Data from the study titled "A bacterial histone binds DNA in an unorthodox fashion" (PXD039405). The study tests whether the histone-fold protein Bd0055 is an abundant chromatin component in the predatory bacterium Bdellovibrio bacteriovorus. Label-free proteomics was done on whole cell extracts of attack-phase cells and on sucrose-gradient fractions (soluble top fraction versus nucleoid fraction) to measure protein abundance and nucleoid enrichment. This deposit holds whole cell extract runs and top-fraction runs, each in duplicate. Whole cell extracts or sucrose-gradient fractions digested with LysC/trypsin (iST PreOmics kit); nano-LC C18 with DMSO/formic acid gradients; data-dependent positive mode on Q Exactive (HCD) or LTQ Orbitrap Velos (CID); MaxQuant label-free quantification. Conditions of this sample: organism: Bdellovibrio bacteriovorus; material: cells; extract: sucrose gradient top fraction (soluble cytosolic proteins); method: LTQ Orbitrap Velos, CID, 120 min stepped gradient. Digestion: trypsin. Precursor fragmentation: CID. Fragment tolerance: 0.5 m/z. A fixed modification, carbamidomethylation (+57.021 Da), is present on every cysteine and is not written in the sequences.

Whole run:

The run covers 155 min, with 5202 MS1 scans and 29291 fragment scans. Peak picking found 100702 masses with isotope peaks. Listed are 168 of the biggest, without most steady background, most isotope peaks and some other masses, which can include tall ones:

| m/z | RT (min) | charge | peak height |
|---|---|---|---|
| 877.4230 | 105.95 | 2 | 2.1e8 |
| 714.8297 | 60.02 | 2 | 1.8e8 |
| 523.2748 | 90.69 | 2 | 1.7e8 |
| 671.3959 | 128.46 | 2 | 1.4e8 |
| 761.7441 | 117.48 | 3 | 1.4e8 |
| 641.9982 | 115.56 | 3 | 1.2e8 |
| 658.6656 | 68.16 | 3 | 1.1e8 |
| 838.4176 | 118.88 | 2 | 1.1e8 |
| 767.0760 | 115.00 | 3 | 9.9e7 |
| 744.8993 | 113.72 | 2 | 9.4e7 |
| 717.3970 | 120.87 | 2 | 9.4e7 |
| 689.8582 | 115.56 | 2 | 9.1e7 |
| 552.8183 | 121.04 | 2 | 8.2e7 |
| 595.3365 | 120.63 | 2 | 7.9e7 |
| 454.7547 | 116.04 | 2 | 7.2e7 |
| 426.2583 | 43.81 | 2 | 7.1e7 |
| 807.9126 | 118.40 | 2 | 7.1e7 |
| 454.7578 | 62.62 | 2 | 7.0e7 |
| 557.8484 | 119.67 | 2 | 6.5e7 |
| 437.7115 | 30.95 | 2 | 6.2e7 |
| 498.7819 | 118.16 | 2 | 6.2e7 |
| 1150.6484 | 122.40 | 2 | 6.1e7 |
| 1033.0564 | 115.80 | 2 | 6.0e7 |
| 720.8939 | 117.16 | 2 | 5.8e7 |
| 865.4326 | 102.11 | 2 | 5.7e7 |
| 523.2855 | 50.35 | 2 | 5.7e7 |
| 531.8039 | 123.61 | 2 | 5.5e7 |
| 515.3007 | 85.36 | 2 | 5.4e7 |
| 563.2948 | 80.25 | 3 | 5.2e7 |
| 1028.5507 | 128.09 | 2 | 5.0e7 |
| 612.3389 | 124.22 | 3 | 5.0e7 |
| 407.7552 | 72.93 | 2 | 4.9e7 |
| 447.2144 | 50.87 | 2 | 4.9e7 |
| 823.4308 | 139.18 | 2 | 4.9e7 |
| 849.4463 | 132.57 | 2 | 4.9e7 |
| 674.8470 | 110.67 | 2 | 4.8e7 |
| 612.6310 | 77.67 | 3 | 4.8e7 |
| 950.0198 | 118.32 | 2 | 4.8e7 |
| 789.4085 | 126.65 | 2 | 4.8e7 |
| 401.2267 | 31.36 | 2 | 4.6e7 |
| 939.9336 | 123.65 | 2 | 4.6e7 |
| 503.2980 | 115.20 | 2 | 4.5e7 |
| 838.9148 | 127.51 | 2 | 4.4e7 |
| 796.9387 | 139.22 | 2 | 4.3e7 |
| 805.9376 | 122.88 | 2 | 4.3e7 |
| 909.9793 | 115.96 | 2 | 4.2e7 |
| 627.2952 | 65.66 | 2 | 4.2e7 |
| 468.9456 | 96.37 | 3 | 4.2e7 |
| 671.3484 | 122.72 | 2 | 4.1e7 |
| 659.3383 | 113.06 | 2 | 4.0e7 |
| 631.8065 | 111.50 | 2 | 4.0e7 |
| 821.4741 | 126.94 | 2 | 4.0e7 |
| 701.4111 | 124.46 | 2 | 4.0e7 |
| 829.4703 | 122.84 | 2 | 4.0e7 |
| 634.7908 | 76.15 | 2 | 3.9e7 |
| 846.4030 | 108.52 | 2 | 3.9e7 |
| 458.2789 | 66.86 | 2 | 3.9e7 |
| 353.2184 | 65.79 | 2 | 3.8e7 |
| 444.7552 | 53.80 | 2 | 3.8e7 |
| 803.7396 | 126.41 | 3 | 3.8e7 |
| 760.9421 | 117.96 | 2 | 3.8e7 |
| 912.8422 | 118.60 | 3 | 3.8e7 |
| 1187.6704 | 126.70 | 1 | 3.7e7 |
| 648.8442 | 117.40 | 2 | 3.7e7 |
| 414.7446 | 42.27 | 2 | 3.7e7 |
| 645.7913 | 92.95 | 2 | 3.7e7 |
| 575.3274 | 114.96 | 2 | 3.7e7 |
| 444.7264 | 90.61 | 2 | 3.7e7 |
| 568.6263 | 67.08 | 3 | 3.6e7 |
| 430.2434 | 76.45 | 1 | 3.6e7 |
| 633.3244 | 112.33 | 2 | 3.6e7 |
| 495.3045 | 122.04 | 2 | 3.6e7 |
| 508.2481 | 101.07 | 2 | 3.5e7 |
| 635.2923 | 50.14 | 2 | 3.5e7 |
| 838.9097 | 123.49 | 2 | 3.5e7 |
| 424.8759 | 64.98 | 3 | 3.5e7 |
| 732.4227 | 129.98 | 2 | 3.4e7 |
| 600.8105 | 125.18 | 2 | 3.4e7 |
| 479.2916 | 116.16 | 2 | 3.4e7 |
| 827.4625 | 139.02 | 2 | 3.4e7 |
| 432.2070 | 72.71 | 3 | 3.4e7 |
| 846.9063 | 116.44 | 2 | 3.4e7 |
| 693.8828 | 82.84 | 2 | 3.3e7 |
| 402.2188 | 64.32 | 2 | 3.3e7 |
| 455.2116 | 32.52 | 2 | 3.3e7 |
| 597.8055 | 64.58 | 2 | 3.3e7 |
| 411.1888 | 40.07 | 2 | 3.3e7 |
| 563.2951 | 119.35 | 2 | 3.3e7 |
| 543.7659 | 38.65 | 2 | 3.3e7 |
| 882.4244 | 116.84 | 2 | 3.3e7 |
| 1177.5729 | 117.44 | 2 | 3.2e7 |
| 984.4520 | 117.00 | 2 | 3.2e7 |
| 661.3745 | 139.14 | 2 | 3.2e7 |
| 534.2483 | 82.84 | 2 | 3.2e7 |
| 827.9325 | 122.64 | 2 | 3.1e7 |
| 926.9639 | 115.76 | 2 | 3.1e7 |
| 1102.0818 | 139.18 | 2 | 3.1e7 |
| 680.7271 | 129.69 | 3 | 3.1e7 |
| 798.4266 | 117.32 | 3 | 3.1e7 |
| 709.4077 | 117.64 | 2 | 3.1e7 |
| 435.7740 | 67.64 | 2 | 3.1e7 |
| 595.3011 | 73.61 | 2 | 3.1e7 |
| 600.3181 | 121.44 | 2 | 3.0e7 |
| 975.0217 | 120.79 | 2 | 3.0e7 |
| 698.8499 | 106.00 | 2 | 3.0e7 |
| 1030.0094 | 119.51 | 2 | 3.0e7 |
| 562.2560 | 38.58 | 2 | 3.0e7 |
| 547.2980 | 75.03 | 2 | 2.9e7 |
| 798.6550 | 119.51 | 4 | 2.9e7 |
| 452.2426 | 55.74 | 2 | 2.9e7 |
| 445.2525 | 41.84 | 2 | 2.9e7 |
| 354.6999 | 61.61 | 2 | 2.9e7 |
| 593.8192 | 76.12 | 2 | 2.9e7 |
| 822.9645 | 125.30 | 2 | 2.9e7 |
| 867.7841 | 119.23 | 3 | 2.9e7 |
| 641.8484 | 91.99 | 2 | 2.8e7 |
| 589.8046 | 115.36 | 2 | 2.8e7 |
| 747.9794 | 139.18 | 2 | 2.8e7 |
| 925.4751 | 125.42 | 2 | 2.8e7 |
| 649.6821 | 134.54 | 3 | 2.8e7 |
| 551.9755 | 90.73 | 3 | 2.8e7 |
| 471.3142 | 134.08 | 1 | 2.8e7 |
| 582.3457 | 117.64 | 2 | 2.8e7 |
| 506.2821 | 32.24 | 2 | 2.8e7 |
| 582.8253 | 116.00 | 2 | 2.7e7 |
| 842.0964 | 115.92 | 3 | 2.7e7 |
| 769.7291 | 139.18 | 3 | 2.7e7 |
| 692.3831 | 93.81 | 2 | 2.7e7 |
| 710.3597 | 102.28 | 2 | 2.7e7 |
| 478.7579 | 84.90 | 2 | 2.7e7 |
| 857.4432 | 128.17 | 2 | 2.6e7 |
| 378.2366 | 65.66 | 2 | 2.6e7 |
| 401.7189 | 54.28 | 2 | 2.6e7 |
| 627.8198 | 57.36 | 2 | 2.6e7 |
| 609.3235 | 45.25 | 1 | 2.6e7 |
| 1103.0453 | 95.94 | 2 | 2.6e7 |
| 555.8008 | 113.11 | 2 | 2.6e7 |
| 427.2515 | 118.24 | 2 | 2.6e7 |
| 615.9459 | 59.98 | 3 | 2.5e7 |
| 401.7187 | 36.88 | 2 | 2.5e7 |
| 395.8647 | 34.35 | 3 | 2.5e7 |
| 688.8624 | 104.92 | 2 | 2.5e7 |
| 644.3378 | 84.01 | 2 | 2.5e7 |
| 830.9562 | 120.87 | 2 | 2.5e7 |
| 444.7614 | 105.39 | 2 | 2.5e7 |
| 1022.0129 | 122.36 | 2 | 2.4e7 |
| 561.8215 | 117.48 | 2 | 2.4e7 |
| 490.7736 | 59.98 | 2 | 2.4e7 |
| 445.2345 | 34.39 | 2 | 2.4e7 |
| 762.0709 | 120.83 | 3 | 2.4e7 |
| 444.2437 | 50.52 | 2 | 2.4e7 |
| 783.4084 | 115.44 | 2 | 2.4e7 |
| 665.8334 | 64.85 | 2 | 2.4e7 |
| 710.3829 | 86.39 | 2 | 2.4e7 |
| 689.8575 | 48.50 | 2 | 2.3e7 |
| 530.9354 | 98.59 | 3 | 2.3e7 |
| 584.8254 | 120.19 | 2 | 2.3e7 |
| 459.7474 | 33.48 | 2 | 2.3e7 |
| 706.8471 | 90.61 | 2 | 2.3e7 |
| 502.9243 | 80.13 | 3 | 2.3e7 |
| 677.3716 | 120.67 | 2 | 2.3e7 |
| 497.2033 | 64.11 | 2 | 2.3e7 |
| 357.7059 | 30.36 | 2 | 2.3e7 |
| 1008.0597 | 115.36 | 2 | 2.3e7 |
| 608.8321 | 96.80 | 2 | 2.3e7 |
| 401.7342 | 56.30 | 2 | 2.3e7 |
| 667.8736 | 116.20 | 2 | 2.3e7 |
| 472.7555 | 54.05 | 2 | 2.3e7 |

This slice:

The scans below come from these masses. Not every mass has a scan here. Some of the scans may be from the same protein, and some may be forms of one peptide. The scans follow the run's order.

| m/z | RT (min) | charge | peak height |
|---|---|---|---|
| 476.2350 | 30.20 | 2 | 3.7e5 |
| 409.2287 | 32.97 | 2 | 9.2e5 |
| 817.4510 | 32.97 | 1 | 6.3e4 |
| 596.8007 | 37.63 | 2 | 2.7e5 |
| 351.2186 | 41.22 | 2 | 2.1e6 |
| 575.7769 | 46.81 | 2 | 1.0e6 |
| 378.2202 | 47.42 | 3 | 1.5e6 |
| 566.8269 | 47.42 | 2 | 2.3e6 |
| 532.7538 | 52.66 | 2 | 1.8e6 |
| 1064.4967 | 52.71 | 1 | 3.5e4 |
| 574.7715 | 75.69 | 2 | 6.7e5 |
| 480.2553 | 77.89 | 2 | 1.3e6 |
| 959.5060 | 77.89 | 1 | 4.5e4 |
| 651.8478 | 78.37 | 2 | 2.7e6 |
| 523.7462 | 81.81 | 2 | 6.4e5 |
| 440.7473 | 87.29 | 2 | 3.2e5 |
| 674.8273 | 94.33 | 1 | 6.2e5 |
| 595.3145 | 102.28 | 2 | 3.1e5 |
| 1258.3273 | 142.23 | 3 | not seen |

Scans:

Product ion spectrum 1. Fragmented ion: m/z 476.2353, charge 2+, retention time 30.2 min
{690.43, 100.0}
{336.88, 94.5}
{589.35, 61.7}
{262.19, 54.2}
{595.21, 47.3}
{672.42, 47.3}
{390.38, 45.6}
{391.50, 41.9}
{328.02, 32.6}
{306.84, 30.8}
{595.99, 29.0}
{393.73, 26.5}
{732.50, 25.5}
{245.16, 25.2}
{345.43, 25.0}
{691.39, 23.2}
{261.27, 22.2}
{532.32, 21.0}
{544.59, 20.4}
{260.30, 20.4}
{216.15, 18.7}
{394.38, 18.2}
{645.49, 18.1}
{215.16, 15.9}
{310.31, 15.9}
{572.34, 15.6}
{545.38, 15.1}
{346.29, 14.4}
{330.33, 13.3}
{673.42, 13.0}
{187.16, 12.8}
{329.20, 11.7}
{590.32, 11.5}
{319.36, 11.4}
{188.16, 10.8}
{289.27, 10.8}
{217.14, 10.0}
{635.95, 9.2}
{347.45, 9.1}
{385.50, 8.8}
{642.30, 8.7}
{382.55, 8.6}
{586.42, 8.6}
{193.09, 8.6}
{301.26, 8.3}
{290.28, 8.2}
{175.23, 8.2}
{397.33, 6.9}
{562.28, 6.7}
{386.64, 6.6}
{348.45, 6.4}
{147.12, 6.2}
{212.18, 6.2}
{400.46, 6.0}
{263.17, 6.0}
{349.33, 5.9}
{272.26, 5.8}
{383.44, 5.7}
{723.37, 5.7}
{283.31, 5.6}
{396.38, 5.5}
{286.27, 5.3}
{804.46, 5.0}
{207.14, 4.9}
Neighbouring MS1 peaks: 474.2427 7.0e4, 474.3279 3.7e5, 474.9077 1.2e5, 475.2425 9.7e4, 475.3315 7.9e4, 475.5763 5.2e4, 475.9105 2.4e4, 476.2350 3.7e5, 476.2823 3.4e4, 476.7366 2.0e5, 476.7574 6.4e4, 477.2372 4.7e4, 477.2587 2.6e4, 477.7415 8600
Peak identities:
147.12	y1
261.27	y2 or b2
390.38	b3
562.28	y5
691.39	y6 or b6
804.46	y7
Putative IDs:
#1 M[+15.9949]LEMGLNK [0.98]
Source protein: Asparagine--tRNA ligase (asnS, P58694, Escherichia coli)

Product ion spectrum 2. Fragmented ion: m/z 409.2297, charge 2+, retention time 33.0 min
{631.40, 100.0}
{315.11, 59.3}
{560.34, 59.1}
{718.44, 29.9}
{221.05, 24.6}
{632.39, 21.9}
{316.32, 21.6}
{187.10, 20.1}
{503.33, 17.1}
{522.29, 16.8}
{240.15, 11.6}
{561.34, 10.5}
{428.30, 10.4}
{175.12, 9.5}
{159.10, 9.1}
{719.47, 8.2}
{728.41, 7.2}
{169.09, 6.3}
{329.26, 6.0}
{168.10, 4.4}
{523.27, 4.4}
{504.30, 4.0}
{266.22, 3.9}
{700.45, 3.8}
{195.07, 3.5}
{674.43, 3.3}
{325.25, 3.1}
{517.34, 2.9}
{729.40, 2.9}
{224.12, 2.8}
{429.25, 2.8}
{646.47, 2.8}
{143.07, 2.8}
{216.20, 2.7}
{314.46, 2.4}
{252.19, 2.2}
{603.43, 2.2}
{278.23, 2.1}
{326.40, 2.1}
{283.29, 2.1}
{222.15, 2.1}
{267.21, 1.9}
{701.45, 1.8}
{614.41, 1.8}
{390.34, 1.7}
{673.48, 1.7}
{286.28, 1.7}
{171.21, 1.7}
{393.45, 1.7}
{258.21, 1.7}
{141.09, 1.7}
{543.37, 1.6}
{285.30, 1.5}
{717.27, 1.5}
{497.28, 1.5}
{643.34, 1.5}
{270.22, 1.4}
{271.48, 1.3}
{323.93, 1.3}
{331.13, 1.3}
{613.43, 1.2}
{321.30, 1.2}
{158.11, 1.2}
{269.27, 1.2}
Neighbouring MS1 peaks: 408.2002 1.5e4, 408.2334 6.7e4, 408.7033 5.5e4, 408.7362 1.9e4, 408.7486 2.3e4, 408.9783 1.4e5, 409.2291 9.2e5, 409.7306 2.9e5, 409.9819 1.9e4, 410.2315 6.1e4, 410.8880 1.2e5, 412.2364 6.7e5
Peak identities:
159.10	a2
169.09	b2-H2O
175.12	y1
187.10	b2
240.15	b3-H2O
252.19	y4++
315.11	b4
428.30	b5
429.25	b5 iso1
503.33	y4
504.30	y4 iso1
560.34	y5
561.34	y5 iso1
631.40	y6
632.39	y6 iso1
700.45	y7-H2O
718.44	y7
719.47	y7 iso1
Putative IDs:
#1 VSAGLSQR [0.99]
Source protein: HTH cro/C1-type domain-containing protein (Bd2497, Q6MKA9)

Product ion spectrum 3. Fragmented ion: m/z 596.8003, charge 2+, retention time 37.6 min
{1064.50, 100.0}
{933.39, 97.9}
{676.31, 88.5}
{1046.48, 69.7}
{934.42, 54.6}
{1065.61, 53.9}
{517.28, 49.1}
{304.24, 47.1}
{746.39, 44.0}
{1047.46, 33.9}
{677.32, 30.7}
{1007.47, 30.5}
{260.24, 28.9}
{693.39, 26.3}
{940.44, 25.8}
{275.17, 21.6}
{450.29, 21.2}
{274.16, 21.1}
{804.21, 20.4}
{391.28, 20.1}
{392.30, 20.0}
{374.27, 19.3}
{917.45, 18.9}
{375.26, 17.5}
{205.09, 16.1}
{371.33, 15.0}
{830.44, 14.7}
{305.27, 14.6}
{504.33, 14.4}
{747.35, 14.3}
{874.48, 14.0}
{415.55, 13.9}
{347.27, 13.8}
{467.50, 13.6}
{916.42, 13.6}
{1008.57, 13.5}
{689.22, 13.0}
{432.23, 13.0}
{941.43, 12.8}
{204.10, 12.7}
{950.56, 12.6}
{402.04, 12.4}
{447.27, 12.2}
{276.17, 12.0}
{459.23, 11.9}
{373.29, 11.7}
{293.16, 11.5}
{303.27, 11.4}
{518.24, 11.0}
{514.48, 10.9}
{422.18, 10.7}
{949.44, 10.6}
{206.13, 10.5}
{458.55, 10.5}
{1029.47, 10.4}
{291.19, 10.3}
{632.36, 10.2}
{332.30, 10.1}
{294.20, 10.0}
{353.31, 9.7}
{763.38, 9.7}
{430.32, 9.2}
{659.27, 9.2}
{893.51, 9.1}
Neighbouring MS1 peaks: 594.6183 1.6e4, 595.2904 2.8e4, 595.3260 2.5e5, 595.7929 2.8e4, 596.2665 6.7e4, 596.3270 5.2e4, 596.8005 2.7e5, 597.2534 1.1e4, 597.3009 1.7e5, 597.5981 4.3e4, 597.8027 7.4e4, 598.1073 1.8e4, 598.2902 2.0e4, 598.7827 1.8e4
Peak identities:
260.24	y2
447.27	b5
504.33	b6 or y10++
517.28	y4
518.24	y4 iso1
632.36	y5
659.27	b8-NH3
676.31	b8
677.32	b8 iso1
689.22	y6
746.39	y7
747.35	y7 iso1
893.51	y8
916.42	b10-NH3
933.39	b10
934.42	b10 iso1
950.56	y9
1007.47	y10
1008.57	y10 iso1
1029.47	b11-NH3
1046.48	b11
1047.46	b11 iso1
1064.50	y11
1065.61	y11 iso1
Putative IDs:
#1 KGGGFGGDQELK [0.99]
Source protein: Putative methylmalonyl-CoA decarboxylase, gamma-subunit (Bd3862, Q6MGR2)

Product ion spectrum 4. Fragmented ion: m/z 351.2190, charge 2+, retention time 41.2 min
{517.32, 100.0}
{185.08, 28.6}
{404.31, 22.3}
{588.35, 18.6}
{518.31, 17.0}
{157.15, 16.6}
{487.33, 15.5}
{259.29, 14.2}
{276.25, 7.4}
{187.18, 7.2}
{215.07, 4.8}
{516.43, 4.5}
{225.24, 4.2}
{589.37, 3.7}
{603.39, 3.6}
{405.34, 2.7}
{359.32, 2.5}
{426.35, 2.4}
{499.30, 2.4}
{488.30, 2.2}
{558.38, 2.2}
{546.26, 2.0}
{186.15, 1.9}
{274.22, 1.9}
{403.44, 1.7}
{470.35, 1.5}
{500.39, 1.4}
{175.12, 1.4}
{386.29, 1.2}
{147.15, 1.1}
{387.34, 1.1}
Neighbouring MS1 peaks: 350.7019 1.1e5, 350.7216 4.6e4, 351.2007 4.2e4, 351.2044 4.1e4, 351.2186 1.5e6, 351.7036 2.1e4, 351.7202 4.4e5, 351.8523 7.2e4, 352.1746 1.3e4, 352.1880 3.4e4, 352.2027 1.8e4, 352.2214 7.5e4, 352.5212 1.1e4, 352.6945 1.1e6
Peak identities:
157.15	a2 or y1-H2O
175.12	y1
185.08	b2
259.29	y5++ or y2-NH3
276.25	y2
426.35	b5
517.32	y5
518.31	y5 iso1
588.35	y6
589.37	y6 iso1
Putative IDs:
#1 LAAGITR [0.30]
#2 LAAGLTR [0.30]
#3 IAVATAR [0.05]
Source protein: D-erythrose-4-phosphate dehydrogenase (epd, P0A9B8, Escherichia coli), if the peptide is right

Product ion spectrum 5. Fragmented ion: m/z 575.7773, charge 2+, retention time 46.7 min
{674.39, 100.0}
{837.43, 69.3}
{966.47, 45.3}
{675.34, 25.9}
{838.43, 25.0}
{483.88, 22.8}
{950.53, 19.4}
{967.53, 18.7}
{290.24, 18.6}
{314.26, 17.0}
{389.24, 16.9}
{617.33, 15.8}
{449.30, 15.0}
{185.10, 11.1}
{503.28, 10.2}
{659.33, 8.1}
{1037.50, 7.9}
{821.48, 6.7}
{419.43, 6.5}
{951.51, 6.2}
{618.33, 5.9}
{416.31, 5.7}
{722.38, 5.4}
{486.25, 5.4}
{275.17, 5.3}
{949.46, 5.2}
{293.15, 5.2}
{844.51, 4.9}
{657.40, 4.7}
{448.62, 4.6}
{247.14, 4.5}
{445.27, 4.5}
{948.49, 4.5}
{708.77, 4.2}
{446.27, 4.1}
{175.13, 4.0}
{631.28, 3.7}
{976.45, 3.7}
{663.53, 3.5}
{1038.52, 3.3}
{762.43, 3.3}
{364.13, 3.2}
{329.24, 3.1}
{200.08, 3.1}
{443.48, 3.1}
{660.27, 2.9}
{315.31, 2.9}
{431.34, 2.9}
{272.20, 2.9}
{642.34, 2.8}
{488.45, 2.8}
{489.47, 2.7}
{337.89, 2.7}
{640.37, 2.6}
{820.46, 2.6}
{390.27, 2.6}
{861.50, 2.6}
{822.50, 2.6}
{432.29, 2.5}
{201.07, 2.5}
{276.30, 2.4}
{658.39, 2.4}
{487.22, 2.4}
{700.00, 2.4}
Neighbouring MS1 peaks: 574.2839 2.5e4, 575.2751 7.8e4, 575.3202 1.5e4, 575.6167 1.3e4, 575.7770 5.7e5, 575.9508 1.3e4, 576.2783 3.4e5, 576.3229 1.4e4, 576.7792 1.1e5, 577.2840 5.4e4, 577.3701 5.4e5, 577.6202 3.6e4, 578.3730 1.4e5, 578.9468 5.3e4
Peak identities:
175.13	y1
185.10	b2
272.20	y2-H2O
290.24	y2
314.26	b3
389.24	y3
390.27	y3 iso1
449.30	a4
483.88	y8++
486.25	y4-NH3
487.22	y4-NH3 iso1
503.28	y4
617.33	y5
618.33	y5 iso1
631.28	b6-NH3
657.40	y6-NH3
658.39	y6-NH3 iso1
674.39	y6
675.34	y6 iso1
762.43	b7
820.46	y7-NH3
837.43	y7
838.43	y7 iso1
844.51	b8-NH3
861.50	b8
949.46	y8-NH3
966.47	y8
967.53	y8 iso1
976.45	b9
1037.50	y9
1038.52	y9 iso1
Putative IDs:
#1 LAEYGNNVDR [0.99]
Source protein: HPt domain-containing protein (Bd1818, Q6MM29)

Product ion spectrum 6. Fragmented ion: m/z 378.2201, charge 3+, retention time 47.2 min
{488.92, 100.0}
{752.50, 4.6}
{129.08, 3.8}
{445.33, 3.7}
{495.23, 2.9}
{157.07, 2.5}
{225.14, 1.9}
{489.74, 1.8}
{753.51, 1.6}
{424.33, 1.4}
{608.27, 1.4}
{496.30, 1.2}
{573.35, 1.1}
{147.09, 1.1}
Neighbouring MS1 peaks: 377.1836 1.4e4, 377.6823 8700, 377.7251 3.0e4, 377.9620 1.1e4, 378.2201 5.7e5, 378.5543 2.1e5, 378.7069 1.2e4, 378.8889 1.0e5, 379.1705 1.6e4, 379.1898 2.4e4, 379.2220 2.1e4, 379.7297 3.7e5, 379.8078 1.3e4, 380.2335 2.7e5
Peak identities:
157.07	b2
488.92	y9++
752.50	y7
753.51	y7 iso1
Putative IDs:
#1 GVSHPPINALK [0.90]
Source protein: HTH cro/C1-type domain-containing protein (Bd2497, Q6MKA9)

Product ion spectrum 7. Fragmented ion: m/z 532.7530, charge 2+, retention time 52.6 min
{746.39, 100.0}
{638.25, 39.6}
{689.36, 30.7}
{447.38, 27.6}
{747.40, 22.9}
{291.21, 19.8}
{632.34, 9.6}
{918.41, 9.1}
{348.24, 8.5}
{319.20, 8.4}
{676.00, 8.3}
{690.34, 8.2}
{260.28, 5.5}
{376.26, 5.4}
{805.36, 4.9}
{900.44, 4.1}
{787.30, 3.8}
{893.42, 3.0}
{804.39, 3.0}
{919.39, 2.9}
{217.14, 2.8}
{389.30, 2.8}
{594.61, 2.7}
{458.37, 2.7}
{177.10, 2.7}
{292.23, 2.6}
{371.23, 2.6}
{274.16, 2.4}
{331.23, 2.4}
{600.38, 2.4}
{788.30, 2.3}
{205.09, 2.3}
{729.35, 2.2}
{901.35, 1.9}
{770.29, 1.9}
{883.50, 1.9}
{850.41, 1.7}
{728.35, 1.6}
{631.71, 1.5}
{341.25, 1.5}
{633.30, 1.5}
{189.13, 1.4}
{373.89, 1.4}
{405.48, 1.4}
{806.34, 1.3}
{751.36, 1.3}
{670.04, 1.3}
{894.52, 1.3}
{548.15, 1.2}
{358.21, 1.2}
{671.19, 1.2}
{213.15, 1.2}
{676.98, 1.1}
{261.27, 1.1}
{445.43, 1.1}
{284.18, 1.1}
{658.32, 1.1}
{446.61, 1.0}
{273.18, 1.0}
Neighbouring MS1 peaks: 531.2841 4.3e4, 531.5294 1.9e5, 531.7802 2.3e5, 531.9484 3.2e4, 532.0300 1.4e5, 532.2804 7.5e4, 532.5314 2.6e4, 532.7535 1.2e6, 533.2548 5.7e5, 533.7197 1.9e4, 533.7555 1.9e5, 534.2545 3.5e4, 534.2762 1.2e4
Compared with scan 3, the neutral mass is about 128.09 Da lighter. Shared peaks include that scan's y2, y5, y6, y7 and y8. Moved by the same mass: that scan's b5 to 319.20 (b4 here), b10 to 805.36 (b9 here), b11 to 918.41 (b10 here), y4 to 389.30 (y3 here).
Peak identities:
260.28	y2
291.21	a4
319.20	b4
348.24	a5
371.23	y3-H2O
376.26	b5
389.30	y3
447.38	y8++
632.34	y5
633.30	y5 iso1
689.36	y6
690.34	y6 iso1
729.35	y7-NH3
746.39	y7
747.40	y7 iso1
787.30	b9-H2O
805.36	b9
806.34	b9 iso1
893.42	y8
894.52	y8 iso1
900.44	b10-H2O
918.41	b10
919.39	b10 iso1
Putative IDs:
#1 GGGFGGDQELK [0.99]
Source protein: Putative methylmalonyl-CoA decarboxylase, gamma-subunit (Bd3862, Q6MGR2)

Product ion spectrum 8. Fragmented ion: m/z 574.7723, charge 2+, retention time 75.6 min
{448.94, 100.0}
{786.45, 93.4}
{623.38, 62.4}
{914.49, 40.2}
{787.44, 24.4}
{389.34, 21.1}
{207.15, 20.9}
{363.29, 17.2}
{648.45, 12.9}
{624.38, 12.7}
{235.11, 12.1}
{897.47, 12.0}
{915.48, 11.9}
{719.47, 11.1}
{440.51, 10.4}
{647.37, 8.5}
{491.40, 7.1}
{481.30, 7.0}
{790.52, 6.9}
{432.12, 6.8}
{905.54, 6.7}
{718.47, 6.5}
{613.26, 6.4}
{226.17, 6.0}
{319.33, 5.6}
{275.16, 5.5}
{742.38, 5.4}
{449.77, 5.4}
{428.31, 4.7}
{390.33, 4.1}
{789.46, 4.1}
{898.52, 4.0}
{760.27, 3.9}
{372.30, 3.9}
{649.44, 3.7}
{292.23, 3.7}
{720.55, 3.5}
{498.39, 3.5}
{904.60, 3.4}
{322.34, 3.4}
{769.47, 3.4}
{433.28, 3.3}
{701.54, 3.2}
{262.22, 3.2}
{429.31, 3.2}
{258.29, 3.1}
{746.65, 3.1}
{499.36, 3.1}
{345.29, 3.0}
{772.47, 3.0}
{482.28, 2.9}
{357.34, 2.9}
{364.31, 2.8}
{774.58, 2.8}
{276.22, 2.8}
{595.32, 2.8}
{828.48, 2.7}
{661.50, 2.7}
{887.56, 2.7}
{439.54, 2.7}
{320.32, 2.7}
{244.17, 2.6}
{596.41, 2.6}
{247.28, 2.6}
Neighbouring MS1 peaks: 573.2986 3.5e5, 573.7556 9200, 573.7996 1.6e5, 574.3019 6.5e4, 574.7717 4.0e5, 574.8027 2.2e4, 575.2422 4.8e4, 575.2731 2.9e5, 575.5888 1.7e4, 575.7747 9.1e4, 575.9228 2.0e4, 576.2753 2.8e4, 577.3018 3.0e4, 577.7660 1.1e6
Peak identities:
207.15	a2
235.11	b2
258.29	y2-NH3
275.16	y2
345.29	b3-H2O
363.29	b3
364.31	b3 iso1
372.30	y3-NH3
389.34	y3
390.33	y3 iso1
448.94	y7-H2O++
595.32	b5-H2O
613.26	b5
623.38	y5
624.38	y5 iso1
742.38	b6-H2O
760.27	b6
769.47	y6-NH3
786.45	y6
787.44	y6 iso1
897.47	y7-NH3
898.52	y7-NH3 iso1
914.49	y7
915.48	y7 iso1
Putative IDs:
#1 SFQYSFNQK [0.99]
Source protein: STAS domain-containing protein (Bd1409, Q6MN53)

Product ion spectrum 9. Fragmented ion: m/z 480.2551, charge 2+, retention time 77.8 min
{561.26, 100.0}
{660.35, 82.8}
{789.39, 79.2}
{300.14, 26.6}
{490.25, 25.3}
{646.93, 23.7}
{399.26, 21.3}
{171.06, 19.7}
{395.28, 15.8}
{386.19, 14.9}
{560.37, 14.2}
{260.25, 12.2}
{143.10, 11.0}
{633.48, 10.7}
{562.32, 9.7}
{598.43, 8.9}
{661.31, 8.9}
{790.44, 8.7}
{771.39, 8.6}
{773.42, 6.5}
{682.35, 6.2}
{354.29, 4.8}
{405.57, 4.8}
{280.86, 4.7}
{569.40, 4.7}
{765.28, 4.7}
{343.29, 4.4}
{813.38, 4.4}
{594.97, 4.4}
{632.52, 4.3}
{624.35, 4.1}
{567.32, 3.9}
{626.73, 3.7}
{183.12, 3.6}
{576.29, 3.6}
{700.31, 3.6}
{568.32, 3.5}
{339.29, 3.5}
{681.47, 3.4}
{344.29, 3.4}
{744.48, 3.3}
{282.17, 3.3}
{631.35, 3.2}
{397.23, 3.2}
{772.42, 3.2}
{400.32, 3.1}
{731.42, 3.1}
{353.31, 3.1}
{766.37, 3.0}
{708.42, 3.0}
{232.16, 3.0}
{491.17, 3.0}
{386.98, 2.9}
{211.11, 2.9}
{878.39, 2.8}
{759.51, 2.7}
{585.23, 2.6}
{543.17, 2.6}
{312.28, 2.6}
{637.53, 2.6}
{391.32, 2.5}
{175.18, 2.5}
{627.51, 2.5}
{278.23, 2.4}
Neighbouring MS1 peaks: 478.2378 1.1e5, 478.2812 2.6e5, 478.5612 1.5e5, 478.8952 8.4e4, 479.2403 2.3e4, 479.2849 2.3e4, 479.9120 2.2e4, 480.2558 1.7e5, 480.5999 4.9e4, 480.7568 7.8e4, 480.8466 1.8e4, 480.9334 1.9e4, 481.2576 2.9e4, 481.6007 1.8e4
Peak identities:
143.10	a2
171.06	b2
260.25	y2
282.17	b3-H2O
300.14	b3
386.19	y7-H2O++
395.28	y7++
399.26	b4
400.32	b4 iso1
490.25	y4
491.17	y4 iso1
561.26	y5
562.32	y5 iso1
567.32	b6-H2O
585.23	b6
660.35	y6
661.31	y6 iso1
682.35	b7-H2O
700.31	b7
771.39	y7-H2O
789.39	y7
790.44	y7 iso1
813.38	b8
Putative IDs:
#1 GLEVADDLK [0.99]
Source protein: STAS domain-containing protein (Bd1409, Q6MN53)

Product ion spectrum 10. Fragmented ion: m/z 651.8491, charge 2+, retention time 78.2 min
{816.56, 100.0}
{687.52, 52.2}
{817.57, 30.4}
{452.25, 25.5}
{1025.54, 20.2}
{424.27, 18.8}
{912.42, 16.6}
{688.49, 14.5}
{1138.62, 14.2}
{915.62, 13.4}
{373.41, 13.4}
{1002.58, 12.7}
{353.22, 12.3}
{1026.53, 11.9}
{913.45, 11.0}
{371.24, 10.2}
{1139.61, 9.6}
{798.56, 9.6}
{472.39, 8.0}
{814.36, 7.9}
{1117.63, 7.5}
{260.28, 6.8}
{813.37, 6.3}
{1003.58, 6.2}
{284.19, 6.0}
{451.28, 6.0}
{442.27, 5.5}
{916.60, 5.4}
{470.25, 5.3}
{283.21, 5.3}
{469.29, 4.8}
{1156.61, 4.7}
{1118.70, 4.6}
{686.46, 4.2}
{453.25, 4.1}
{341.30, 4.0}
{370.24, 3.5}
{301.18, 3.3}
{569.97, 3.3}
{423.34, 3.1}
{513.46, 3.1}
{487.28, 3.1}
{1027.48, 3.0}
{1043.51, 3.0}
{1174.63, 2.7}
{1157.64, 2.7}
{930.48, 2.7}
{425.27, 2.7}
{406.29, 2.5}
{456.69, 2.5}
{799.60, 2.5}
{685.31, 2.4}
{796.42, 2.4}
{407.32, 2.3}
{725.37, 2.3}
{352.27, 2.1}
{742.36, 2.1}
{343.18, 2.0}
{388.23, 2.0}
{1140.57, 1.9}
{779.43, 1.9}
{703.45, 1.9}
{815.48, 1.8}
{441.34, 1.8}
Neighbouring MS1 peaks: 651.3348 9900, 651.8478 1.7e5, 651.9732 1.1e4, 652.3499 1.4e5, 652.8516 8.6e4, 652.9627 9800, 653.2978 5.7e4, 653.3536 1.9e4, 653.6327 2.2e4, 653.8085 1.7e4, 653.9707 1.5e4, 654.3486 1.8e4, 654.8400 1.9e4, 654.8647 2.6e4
Peak identities:
260.28	y2
283.21	b3-H2O
284.19	b3-NH3
301.18	b3
370.24	b4-H2O
371.24	b4-NH3
373.41	y3
388.23	b4
469.29	b5-H2O
470.25	b5-NH3
472.39	y4
487.28	b5
685.31	b7-H2O
687.52	y7
688.49	y7 iso1
703.45	b7
742.36	b8-H2O
798.56	y8-H2O
813.37	b9-H2O
814.36	b9-NH3
815.48	b9-NH3 iso1
816.56	y8
817.57	y8 iso1
912.42	b10-H2O
915.62	y9
916.60	y9 iso1
930.48	b10
1002.58	y10
1003.58	y10 iso1
1025.54	b11-H2O
1043.51	b11
1117.63	y11
1118.70	y11 iso1
1138.62	b12-H2O
1156.61	b12
1174.63	y12
Putative IDs:
#1 QGDSVESGAVLIK [0.99]
Source protein: Putative methylmalonyl-CoA decarboxylase, gamma-subunit (Bd3862, Q6MGR2)

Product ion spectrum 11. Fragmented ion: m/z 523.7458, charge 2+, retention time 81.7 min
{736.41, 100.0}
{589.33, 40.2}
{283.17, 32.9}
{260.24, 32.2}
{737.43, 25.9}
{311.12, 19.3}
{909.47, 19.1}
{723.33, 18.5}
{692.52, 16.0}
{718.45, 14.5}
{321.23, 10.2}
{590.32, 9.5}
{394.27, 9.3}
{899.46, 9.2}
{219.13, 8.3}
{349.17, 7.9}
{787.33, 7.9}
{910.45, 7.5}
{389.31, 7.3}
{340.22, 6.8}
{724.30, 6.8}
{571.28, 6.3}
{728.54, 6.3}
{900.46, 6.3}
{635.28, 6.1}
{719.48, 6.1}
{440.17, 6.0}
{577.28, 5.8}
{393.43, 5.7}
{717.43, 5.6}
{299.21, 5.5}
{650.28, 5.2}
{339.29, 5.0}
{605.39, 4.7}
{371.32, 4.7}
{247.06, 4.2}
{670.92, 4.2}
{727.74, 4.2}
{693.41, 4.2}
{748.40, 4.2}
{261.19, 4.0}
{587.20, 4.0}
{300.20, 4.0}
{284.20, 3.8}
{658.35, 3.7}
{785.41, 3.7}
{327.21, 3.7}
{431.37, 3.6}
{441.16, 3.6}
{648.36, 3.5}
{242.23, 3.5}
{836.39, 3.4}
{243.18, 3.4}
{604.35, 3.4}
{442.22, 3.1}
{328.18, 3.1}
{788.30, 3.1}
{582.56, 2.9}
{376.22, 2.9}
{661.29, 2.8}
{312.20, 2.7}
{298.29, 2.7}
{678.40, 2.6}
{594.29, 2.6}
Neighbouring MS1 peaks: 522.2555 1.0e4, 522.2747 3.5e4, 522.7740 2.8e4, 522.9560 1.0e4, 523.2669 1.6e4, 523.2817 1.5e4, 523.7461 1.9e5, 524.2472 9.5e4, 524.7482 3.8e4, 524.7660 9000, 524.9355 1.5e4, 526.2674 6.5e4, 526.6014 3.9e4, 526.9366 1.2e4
Peak identities:
242.23	y2-H2O
260.24	y2
283.17	a2
311.12	b2
371.32	y3-H2O
389.31	y3
440.17	b3-H2O
587.20	b4
589.33	y5
590.32	y5 iso1
658.35	b5
718.45	y6-H2O
736.41	y6
737.43	y6 iso1
787.33	b6
788.30	b6 iso1
899.46	y7
Putative IDs:
#1 M[+15.9949]YFEAELK [0.99]
Source protein: Putative methylmalonyl-CoA decarboxylase, gamma-subunit (Bd3862, Q6MGR2)

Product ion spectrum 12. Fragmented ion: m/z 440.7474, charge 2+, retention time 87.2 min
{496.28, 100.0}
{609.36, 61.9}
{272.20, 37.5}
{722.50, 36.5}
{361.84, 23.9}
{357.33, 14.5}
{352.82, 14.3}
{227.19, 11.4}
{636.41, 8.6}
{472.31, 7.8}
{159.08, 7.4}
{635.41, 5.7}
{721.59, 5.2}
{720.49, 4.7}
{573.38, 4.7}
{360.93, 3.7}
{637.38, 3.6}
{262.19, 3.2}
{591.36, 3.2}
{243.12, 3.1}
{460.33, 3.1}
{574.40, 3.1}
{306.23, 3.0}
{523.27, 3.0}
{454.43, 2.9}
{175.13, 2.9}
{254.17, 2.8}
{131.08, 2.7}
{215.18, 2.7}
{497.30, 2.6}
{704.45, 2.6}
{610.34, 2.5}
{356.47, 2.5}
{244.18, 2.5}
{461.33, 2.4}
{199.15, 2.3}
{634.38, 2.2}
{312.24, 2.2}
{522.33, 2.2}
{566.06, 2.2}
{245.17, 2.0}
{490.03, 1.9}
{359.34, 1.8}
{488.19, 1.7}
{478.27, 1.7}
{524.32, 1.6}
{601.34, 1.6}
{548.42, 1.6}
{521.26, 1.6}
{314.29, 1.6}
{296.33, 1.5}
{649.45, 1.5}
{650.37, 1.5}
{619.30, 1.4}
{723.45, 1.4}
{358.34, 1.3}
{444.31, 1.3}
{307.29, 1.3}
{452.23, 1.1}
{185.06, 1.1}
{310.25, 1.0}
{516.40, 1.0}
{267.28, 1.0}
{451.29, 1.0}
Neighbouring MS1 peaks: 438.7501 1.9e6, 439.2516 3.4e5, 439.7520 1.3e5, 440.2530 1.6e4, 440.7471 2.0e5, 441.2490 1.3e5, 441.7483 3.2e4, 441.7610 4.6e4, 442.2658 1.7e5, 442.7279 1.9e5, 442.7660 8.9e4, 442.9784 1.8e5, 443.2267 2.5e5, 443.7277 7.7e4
Peak identities:
131.08	a2
159.08	b2
175.13	y1
254.17	b3-H2O
262.19	y2
272.20	b3
352.82	y6-H2O++
357.33	a4
361.84	y6++
472.31	b5
496.28	y4
497.30	y4 iso1
609.36	y5
610.34	y5 iso1
704.45	y6-H2O
722.50	y6
723.45	y6 iso1
Putative IDs:
#1 SALLSFSR [0.99]
Source protein: STAS domain-containing protein (Bd1409, Q6MN53)

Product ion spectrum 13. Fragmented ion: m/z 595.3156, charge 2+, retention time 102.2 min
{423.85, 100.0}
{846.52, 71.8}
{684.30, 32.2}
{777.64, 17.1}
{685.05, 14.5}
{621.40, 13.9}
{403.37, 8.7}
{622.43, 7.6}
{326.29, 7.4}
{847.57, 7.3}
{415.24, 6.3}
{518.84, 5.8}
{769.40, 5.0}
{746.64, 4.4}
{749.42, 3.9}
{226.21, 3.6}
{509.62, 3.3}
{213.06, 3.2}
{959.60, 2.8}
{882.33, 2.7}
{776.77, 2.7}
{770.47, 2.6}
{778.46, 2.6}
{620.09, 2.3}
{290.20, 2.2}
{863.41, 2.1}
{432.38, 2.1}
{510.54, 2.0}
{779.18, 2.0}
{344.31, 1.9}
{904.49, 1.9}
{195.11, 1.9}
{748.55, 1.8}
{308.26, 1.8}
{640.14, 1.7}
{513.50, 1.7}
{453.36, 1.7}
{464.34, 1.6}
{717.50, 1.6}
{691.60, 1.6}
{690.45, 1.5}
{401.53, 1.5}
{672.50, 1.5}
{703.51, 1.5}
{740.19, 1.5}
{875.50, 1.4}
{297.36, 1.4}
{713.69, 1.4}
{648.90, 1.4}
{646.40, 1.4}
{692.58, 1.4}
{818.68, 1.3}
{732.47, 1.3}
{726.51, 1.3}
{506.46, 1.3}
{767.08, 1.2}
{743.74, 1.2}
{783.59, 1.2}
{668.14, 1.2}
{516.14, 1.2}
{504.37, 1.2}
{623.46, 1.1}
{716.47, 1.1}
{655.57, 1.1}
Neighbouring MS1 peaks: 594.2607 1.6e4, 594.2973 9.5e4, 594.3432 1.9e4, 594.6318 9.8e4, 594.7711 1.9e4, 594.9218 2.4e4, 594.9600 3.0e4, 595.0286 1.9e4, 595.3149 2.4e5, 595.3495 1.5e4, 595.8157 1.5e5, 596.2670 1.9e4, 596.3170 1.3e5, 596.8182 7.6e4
Peak identities:
213.06	b2-H2O
290.20	y2
326.29	b3-H2O
403.37	y3
423.85	y7++
621.40	y5
749.42	y6
769.40	b7-H2O
846.52	y7
847.57	y7 iso1
959.60	y8
Putative IDs:
#1 ETIPQAFIDR [0.99]
Source protein: HPt domain-containing protein (Bd1818, Q6MM29)

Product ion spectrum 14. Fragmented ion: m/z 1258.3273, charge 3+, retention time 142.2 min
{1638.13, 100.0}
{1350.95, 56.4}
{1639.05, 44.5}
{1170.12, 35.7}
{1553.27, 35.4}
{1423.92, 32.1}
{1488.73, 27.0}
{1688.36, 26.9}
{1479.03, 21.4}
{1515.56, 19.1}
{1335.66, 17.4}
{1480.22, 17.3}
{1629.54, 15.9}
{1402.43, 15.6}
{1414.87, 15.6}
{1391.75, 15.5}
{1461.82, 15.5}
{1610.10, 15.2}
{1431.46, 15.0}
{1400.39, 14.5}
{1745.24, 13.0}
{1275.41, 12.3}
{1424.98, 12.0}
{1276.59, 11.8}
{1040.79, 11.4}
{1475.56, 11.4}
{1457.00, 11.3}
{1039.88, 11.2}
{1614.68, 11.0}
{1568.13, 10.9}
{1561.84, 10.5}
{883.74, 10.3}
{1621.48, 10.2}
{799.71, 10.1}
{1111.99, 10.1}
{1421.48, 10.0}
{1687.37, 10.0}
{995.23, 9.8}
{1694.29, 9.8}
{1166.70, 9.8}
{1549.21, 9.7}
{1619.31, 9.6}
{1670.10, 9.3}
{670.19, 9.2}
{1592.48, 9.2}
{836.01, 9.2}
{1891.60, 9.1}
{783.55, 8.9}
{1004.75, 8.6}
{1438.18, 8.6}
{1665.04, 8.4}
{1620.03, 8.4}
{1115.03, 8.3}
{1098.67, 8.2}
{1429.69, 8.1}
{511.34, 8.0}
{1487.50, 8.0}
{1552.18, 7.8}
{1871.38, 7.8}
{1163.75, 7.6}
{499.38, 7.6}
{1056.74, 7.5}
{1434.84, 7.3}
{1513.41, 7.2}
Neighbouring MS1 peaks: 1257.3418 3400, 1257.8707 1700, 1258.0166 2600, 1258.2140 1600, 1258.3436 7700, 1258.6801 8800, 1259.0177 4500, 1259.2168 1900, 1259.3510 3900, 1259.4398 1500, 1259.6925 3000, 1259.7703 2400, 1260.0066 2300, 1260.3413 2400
Peak identities:
499.38	b5
670.19	b7
1040.79	y19++
1056.74	b10-H2O
1170.12	y21++
1335.66	b12
1414.87	y25-H2O++
1423.92	y25++
1434.84	b13
1552.18	y27++
1638.13	y29++
1670.10	y15
1687.37	y30++
Putative IDs:
#1 ASQIVGNEQFFNVCVALLLDATETLETLLAN[+0.9840]IHK [0.80]
Source protein: HPt domain-containing protein (Bd1818, Q6MM29), if the peptide is right

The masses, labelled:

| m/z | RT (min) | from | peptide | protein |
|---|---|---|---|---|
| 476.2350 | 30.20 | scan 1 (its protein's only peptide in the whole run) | M[+15.9949]LEMGLNK | asnS (rests on one peptide) |
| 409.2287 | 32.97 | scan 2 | VSAGLSQR | HTH cro/C1-type domain-containing protein (Q6MKA9) |
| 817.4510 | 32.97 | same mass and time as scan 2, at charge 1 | VSAGLSQR | HTH cro/C1-type domain-containing protein (Q6MKA9) |
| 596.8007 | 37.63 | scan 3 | KGGGFGGDQELK | Putative methylmalonyl-CoA decarboxylase, gamma-subunit (Q6MGR2) |
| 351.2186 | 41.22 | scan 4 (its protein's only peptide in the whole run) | LAAGITR (only a guess) | epd, if the peptide is right (rests on one peptide) |
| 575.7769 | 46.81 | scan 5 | LAEYGNNVDR | HPt domain-containing protein (Q6MM29) |
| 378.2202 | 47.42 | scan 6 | GVSHPPINALK | HTH cro/C1-type domain-containing protein (Q6MKA9) |
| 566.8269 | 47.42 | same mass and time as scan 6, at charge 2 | GVSHPPINALK | HTH cro/C1-type domain-containing protein (Q6MKA9) |
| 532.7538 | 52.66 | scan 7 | GGGFGGDQELK | Putative methylmalonyl-CoA decarboxylase, gamma-subunit (Q6MGR2) |
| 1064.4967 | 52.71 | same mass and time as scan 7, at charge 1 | GGGFGGDQELK | Putative methylmalonyl-CoA decarboxylase, gamma-subunit (Q6MGR2) |
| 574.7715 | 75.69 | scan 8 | SFQYSFNQK | STAS domain-containing protein (Q6MN53) |
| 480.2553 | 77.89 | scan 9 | GLEVADDLK | STAS domain-containing protein (Q6MN53) |
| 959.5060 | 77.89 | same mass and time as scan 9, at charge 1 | GLEVADDLK | STAS domain-containing protein (Q6MN53) |
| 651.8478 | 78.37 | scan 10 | QGDSVESGAVLIK | Putative methylmalonyl-CoA decarboxylase, gamma-subunit (Q6MGR2) |
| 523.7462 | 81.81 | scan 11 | M[+15.9949]YFEAELK | Putative methylmalonyl-CoA decarboxylase, gamma-subunit (Q6MGR2) |
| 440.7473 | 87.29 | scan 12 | SALLSFSR | STAS domain-containing protein (Q6MN53) |
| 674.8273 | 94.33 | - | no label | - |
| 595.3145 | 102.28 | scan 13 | ETIPQAFIDR | HPt domain-containing protein (Q6MM29) |
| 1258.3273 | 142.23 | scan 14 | ASQIVGNEQFFNVCVALLLDATETLETLLAN[+0.9840]IHK (uncertain) | HPt domain-containing protein (Q6MM29), if the peptide is right |

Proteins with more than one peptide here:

- Scans 2 and 6: 2 peptides of HTH cro/C1-type domain-containing protein (Bd2497, Q6MKA9). These scans cover residues 16-23 and 43-53 of its 92 residues.
- Scans 3, 7, 10 and 11: 4 peptides of Putative methylmalonyl-CoA decarboxylase, gamma-subunit (Bd3862, Q6MGR2). These scans cover residues 1-8, 97-108 and 159-171 of its 175 residues.
- Scans 5 and 13: 2 peptides of HPt domain-containing protein (Bd1818, Q6MM29). These scans cover residues 51-60 and 135-144 of its 183 residues. Scan 14 may belong here too.
- Scans 8, 9 and 12: 3 peptides of STAS domain-containing protein (Bd1409, Q6MN53). These scans cover residues 19-27 and 116-132 of its 134 residues.